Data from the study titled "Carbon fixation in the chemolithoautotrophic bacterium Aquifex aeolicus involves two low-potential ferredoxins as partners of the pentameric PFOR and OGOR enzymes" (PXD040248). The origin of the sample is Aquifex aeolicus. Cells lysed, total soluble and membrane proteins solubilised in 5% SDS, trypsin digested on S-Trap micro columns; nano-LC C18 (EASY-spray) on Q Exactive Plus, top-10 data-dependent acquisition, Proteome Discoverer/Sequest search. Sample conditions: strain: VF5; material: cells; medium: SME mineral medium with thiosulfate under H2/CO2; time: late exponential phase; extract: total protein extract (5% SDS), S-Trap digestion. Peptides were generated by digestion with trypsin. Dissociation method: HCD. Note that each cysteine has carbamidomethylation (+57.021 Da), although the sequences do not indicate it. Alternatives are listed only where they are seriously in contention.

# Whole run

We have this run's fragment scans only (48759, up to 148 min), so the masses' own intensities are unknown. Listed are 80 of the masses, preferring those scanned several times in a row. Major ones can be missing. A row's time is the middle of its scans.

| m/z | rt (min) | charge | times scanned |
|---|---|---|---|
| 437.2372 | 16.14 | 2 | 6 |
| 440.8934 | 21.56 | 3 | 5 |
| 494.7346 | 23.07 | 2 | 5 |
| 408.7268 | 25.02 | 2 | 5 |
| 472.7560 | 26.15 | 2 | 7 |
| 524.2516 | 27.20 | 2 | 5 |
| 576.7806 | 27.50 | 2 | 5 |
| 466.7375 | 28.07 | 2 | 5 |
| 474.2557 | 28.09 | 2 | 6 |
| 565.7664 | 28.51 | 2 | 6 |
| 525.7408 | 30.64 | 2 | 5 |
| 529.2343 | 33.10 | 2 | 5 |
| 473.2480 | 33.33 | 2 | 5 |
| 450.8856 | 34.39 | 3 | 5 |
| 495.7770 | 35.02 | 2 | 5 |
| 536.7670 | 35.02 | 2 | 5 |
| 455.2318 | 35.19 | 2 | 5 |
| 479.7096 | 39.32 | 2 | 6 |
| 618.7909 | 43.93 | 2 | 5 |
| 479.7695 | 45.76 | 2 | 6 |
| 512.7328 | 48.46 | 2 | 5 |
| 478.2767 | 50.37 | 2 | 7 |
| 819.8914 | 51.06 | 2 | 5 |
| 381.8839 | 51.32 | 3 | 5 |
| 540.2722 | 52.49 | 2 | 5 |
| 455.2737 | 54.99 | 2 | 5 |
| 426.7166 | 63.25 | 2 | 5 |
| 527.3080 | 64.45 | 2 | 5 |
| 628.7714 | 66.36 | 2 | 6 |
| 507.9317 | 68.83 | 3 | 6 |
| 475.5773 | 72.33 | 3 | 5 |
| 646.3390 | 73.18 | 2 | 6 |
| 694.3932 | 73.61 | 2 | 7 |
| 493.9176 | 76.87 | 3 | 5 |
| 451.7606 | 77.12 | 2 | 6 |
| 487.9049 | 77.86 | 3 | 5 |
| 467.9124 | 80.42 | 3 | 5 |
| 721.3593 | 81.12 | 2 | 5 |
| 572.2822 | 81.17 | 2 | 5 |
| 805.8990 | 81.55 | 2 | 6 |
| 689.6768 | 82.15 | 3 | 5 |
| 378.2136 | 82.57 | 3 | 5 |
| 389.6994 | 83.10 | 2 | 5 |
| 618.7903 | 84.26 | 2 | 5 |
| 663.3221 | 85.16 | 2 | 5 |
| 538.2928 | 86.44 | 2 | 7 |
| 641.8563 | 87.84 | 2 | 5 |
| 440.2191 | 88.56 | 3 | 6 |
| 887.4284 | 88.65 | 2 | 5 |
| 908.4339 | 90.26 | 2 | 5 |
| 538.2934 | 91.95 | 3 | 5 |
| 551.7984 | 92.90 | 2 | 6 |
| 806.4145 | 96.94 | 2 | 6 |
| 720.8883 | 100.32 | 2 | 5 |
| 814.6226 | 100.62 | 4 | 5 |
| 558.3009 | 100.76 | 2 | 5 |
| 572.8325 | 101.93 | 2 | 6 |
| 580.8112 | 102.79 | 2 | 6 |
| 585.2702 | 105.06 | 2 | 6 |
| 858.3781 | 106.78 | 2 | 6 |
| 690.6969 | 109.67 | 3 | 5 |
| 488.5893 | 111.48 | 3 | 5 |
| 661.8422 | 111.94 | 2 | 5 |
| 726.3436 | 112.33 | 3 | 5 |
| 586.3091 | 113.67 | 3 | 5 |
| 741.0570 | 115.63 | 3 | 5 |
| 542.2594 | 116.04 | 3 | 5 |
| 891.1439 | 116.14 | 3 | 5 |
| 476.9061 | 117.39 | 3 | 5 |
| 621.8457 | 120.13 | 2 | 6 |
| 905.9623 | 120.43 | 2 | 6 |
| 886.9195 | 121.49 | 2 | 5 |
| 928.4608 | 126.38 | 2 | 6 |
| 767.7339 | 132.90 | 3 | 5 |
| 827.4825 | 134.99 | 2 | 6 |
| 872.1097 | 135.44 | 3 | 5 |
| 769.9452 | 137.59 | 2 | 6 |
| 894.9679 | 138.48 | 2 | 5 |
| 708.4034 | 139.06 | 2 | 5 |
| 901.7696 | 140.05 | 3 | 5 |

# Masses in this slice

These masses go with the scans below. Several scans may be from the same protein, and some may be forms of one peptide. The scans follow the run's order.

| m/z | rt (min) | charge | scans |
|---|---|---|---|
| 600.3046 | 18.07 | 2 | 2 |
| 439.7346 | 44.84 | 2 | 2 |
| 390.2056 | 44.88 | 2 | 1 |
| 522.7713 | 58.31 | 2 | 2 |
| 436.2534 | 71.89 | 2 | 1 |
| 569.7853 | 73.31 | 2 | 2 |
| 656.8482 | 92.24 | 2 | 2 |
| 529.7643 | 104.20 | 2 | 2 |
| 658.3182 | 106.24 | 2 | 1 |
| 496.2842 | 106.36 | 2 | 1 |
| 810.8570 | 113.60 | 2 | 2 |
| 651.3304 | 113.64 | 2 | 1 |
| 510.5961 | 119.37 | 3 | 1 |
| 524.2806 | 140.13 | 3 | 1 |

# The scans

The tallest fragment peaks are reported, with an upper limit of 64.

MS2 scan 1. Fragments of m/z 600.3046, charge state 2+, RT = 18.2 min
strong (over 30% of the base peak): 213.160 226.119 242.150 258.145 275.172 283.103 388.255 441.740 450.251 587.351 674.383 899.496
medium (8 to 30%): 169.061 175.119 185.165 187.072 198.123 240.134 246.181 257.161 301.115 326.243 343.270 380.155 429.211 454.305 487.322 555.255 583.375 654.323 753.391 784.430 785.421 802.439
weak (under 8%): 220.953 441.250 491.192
First choice: EGNPQSGANVVK
P(correct): 0.99
Could also be: none in contention
Explained peaks: y2 246.181 | y6 587.351 | y7 674.383 | y8 802.439 | y9 899.496 | y9^2 450.251 | b2 187.072 | b3 301.115 | y8-18 784.430 | y8-17 785.421 | y9-18^2 441.250 | y9-17^2 441.740 | b2-18 169.061 | b3-18 283.103 | b4-18 380.155 | int PQ-28 198.123 | int PQ 226.119 | int PQSGAN 555.255

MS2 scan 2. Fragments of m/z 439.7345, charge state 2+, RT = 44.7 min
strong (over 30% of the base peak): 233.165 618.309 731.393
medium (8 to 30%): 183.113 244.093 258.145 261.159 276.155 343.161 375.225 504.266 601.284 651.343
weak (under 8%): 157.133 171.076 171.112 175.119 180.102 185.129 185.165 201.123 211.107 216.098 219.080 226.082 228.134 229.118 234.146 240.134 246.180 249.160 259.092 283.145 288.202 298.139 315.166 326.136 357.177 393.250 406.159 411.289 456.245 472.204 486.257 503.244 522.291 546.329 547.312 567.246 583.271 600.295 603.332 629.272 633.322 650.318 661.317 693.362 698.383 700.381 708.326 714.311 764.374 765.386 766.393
First choice: FLNEVEK
P(correct): 0.99
Could also be: none in contention
Explained peaks: y2 276.155 | y3 375.225 | y4 504.266 | y5 618.309 | y6 731.393 | b2 261.159 | y2-18 258.145 | y4-18 486.257 | y5-18 600.295 | y5-17 601.284 | a2 233.165 | int EV-28 201.123 | int EV-18 211.107 | int NE-28 216.098 | int NE-18 226.082 | int LN 228.134 | int EV 229.118 | int NE 244.093 | int NEV 343.161 | int LNE 357.177 | int LNEV 456.245 | int NEVE 472.204

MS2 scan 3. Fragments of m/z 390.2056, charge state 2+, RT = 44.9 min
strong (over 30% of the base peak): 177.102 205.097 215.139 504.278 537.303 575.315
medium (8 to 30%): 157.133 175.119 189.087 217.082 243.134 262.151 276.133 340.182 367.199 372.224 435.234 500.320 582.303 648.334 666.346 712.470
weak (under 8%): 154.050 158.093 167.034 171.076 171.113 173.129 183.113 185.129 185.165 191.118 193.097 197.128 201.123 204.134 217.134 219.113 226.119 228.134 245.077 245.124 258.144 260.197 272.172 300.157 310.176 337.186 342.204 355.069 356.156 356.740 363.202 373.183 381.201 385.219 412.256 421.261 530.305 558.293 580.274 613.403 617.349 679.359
First choice: GFALESR
P(correct): 0.95
Could also be: none in contention
Explained peaks: y1 175.119 | y2 262.151 | y4 504.278 | y5 575.315 | b2 205.097 | b3 276.133 | y1-17 158.093 | y2-17 245.124 | y3-18 373.183 | y5-17 558.293 | a2 177.102 | p-18^2 381.201 | int AL-28 157.133 | int AL 185.129 | int FA-28 191.118 | int LE-28 215.139 | int FA 219.113 | int LE 243.134
Likely interfering peptide: SELEVIKPQK, charge 3, m/z 390.90; its peaks: b2 217.082 | y3 372.224 | y4 500.320 | y5 613.403 | y6 712.470

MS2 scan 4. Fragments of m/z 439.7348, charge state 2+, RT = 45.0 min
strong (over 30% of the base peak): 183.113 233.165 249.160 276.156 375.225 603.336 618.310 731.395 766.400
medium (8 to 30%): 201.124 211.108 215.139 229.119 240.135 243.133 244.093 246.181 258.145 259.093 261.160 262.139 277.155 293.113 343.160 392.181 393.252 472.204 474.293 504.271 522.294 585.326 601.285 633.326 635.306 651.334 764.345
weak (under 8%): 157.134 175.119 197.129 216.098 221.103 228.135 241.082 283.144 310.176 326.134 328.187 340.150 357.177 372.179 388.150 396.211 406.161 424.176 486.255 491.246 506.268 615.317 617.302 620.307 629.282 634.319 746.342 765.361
The same precursor as scan 2 and at about the same time. Shared peaks include scan 2's b2, y2, y3, y4, y5 and y6.
First choice: FLNEVEK
P(correct): 0.99
Could also be: none in contention
Explained peaks: y2 276.156 | y3 375.225 | y4 504.271 | y5 618.310 | y6 731.395 | b2 261.160 | y2-18 258.145 | y4-18 486.255 | y5-17 601.285 | a2 233.165 | int NEV 343.160 | int LNE 357.177 | int NEVE 472.204

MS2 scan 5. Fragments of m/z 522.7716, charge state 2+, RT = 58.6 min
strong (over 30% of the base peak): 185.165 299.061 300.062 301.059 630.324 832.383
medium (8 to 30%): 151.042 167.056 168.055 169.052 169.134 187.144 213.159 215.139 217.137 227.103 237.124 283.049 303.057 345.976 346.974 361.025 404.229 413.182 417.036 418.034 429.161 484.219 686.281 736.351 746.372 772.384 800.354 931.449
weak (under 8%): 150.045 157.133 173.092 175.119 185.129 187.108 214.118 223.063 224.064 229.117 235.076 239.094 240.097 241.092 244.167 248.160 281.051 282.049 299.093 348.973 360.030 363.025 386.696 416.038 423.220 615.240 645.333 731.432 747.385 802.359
First choice: no reliable match

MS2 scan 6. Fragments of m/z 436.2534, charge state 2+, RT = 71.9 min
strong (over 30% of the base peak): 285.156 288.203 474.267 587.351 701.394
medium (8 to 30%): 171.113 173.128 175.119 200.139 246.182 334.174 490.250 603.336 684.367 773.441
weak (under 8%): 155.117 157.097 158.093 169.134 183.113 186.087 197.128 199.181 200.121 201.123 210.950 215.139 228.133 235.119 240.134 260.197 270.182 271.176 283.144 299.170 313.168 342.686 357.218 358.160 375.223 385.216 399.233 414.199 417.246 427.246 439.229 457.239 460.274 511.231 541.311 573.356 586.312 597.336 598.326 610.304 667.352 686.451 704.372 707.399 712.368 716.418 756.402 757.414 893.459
First choice: GINLGEIR
P(correct): 0.99
Could also be: none in contention
Explained peaks: y1 175.119 | y2 288.203 | y3 417.246 | y4 474.267 | y5 587.351 | y6 701.394 | b2 171.113 | b3 285.156 | y1-17 158.093 | y2-17 271.176 | y3-18 399.233 | y4-17 457.239 | y6-17 684.367 | y6-17^2 342.686 | p-18^2 427.246 | int IN-28 200.139 | int IN 228.133 | int NLGE 414.199
Likely interfering peptide: VGLIDEVK, charge 2, m/z 436.76; its peaks: b2 157.097 | y2 246.182 | b3 270.182 | y3 375.223 | y4 490.250 | y5 603.336 | y6 716.418 | y7 773.441

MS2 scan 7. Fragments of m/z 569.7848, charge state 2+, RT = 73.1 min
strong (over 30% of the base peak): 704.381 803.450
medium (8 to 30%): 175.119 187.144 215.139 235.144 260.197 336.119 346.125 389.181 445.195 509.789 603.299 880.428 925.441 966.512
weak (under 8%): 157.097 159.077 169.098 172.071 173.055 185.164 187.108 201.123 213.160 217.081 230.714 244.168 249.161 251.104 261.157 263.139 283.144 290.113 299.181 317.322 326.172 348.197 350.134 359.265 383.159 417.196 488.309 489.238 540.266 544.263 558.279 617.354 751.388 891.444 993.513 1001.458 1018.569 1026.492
First choice: GDYVSEEVLK
P(correct): 0.99
Could also be: none in contention
Explained peaks: y2 260.197 | y3 359.265 | y4 488.309 | y5 617.354 | y6 704.381 | y7 803.450 | y8 966.512 | b2 173.055 | b3 336.119 | int VS-18 169.098 | int VL-28 185.164 | int VS 187.108 | int VL 213.160 | int SE 217.081 | int YV-28 235.144 | int YV 263.139 | int SEE 346.125 | int VSEE 445.195

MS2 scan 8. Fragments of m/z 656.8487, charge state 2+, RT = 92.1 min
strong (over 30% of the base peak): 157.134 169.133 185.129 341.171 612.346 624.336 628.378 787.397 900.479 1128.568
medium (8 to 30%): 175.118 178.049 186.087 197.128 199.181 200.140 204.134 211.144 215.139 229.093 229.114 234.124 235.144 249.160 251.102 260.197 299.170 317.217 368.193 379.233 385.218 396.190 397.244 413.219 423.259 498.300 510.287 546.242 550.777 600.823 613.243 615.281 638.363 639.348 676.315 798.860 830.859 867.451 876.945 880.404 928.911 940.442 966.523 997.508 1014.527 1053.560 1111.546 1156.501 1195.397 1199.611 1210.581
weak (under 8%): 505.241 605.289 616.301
First choice: LANNLYNSYLK
P(correct): 0.99
Could also be: none in contention
Explained peaks: y2 260.197 | y3 423.259 | y4 510.287 | y5 624.336 | y6 787.397 | y7 900.479 | y8 1014.527 | y9 1128.568 | y10 1199.611 | b2 185.129 | b3 299.170 | b4 413.219 | y8-17 997.508 | y9-17 1111.546 | b4-17 396.190 | a2 157.134 | a4 385.218 | int NNLY 505.241

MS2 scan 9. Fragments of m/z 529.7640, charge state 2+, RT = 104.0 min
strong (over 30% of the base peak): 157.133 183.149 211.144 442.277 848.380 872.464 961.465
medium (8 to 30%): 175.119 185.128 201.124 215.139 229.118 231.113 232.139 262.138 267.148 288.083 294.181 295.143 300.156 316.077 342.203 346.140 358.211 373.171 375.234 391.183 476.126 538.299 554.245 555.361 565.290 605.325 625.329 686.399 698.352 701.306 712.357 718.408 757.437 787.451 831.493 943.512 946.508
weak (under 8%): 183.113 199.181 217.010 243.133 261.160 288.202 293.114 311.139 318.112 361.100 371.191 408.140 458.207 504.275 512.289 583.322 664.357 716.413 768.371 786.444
First choice: PLFFYEDK
P(correct): 0.99
Could also be: none in contention
Explained peaks: y2 262.138 | y3 391.183 | y4 554.245 | y5 701.306 | y6 848.380 | y7 961.465 | b2 211.144 | b3 358.211 | y3-18 373.171 | a2 183.149 | int YED 408.140 | int FFY 458.207

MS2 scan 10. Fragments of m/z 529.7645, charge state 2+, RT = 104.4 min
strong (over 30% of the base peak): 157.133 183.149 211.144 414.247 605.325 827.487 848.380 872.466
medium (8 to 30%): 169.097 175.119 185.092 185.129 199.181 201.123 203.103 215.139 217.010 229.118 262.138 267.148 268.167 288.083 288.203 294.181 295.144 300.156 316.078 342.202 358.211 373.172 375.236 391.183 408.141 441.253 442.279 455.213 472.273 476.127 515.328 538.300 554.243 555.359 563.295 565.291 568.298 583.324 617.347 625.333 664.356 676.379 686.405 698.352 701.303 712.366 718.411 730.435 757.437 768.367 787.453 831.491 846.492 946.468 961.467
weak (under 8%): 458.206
Same precursor as scan 9 and at about the same time. Recurring here: that scan's b2, b3, y2, y3, y4, y5, y6 and y7.
First choice: PLFFYEDK
P(correct): 0.99
Could also be: none in contention
Explained peaks: y2 262.138 | y3 391.183 | y4 554.243 | y5 701.303 | y6 848.380 | y7 961.467 | b2 211.144 | b3 358.211 | y3-18 373.172 | a2 183.149 | int YED 408.141 | int FFY 458.206

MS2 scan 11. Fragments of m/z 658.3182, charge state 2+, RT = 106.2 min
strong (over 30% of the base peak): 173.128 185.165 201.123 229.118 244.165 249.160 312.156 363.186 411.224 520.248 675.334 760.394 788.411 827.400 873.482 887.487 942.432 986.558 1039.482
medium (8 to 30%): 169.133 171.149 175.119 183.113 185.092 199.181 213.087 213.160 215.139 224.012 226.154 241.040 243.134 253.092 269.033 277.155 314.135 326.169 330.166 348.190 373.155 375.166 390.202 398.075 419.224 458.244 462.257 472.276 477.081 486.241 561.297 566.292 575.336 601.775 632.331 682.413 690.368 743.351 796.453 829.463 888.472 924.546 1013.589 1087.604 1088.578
First choice: IYPDFNFASNK
P(correct): 0.99
Could also be: none in contention
Explained peaks: y3 348.190 | y4 419.224 | y5 566.292 | y7 827.400 | y8 942.432 | y9 1039.482 | y9^2 520.248 | y10^2 601.775 | b2 277.155 | a2 249.160

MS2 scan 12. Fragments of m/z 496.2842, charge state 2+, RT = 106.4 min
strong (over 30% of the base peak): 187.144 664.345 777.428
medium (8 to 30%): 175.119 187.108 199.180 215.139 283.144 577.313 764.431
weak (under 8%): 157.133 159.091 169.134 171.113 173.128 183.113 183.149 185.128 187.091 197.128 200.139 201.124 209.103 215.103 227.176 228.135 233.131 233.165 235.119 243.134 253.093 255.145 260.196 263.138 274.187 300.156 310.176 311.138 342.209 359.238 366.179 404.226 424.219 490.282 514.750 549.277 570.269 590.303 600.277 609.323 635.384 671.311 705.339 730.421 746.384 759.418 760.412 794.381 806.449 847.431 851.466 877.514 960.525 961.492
First choice: TILSSMLAR
P(correct): 0.99
Could also be: none in contention
Explained peaks: y1 175.119 | y3 359.238 | y4 490.282 | y5 577.313 | y6 664.345 | y7 777.428 | b2 215.139 | y7-18 759.418 | b2-18 197.128 | a2 187.144 | int LA-28 157.133 | int LS-28 173.128 | int LS-18 183.113 | int LA 185.128 | int IL-28 199.180 | int LS 201.124 | int IL 227.176

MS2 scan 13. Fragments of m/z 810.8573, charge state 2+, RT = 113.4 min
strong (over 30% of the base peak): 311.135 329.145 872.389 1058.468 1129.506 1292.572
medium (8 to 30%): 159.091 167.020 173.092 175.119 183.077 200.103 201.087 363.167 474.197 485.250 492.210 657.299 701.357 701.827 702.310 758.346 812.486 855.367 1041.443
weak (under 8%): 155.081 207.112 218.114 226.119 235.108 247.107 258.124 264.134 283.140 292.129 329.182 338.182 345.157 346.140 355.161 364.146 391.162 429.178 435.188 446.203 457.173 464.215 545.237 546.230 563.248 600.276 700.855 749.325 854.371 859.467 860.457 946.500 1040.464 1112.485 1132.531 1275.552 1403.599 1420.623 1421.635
First choice: EAQYAWNTGDFYR
P(correct): 0.99
Could also be: none in contention
Explained peaks: y1 175.119 | y2 338.182 | y3 485.250 | y4 600.276 | y5 657.299 | y6 758.346 | y7 872.389 | y8 1058.468 | y9 1129.506 | y10 1292.572 | y11 1420.623 | b2 201.087 | b3 329.145 | b4 492.210 | b5 563.248 | b6 749.325 | y7-18 854.371 | y7-17 855.367 | y8-18 1040.464 | y8-17 1041.443 | y9-17 1112.485 | y10-17 1275.552 | y11-17 1403.599 | y11-17^2 702.310 | b2-18 183.077 | b3-18 311.135 | b4-18 474.197 | b5-18 545.237 | a2 173.092 | a4 464.215 | int AQ 200.103 | int YA-28 207.112 | int YA 235.108 | int AW 258.124 | int QY-28 264.134 | int QY 292.129 | int AQY 363.167 | imm W 159.091 | y11 iso1 1421.635

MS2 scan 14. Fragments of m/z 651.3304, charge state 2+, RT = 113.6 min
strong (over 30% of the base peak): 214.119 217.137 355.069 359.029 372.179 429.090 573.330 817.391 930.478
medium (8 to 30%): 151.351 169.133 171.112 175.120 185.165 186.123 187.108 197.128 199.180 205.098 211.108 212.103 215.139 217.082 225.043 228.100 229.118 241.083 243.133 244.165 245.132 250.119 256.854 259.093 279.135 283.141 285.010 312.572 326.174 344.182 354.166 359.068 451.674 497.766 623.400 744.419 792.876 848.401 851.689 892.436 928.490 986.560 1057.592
First choice: no reliable match

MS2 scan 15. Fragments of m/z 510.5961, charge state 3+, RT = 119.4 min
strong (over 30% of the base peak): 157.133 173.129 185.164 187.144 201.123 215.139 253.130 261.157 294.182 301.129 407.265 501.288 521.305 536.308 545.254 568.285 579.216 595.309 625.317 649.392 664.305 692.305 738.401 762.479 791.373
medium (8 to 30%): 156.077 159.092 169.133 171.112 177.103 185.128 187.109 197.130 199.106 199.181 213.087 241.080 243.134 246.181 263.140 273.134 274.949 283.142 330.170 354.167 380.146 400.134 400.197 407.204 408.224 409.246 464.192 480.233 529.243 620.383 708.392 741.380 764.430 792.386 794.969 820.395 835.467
First choice: YHYDIVITDYVK via the M+1 peak
P(correct): 0.99
Could also be: none in contention
Explained peaks: y2 246.181 | y3 409.246 | y5 625.317 | y6 738.401 | b2 301.129 | b3 464.192 | b4 579.216 | b5 692.305 | b6 791.373 | a2 273.134 | a5 664.305 | int TDY 380.146 | int HYDI 529.243

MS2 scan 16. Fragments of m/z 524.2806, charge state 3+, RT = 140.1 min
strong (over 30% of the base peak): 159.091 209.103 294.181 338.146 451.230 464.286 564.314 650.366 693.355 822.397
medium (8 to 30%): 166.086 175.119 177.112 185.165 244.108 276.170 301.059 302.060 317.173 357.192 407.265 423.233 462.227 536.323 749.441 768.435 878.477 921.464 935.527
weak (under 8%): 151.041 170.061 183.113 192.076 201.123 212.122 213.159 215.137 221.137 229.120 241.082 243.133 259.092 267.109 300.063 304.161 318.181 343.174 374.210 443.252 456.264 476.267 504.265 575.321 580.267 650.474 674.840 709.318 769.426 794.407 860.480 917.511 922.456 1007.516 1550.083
First choice: AHEILEEVWGLFK
P(correct): 0.99
Could also be: none in contention
Explained peaks: y2 294.181 | y3 407.265 | y4 464.286 | y5 650.366 | y6 749.441 | y7 878.477 | y8 1007.516 | y8^2 504.265 | b2 209.103 | b3 338.146 | b4 451.230 | b5 564.314 | b6 693.355 | b7 822.397 | b8 921.464 | y2-18 276.170 | y5-17^2 317.173 | a4 423.233 | a5 536.323 | a7 794.407 | int EV-28 201.123 | int EI-28 215.137 | int EV 229.120 | int EE-18 241.082 | int EI 243.133 | int WG 244.108 | int EE 259.092 | int HE 267.109 | int GLF 318.181 | int VWG 343.174 | int WGL 357.192 | imm W 159.091

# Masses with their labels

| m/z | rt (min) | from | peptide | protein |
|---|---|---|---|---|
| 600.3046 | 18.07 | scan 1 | EGNPQSGANVVK | aq_591 |
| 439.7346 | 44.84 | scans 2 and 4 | FLNEVEK | aq_591 |
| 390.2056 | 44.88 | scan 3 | GFALESR | hisB |
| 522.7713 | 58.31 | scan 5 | unassigned | - |
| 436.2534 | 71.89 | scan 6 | GINLGEIR | aq_591 |
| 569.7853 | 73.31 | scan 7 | GDYVSEEVLK | kch |
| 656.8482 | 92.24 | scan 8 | LANNLYNSYLK | aq_591 |
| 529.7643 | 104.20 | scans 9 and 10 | PLFFYEDK | hisB |
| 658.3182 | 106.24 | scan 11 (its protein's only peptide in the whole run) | IYPDFNFASNK | rnhB (rests on one peptide) |
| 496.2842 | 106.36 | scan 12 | TILSSMLAR | kch |
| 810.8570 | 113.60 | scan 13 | EAQYAWNTGDFYR | aq_591 |
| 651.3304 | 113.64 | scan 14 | unassigned | - |
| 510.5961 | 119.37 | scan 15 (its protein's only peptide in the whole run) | YHYDIVITDYVK via the M+1 peak | rnhB (rests on one peptide) |
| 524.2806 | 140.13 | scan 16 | AHEILEEVWGLFK | aq_591 |

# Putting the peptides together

- Scans 1, 2, 4, 6, 8, 13 and 16: 6 peptides of Uncharacterized protein aq_591 (aq_591, O66853). These scans cover residues 29-39, 71-77, 226-251, 274-285 and 300-307 of its 333 residues.
- Scans 3, 9 and 10: 2 peptides of Imidazoleglycerol-phosphate dehydratase (hisB, O66455). These scans cover residues 113-120 and 140-146 of its 192 residues.
- Scans 7 and 12: 2 peptides of Potassium channel protein (kch, O67715). These scans cover residues 291-300 and 329-337 of its 455 residues.
- Scans 11 and 15: 2 peptides of Ribonuclease HII (rnhB, O67768). These scans cover residues 103-114 and 154-164 of its 196 residues.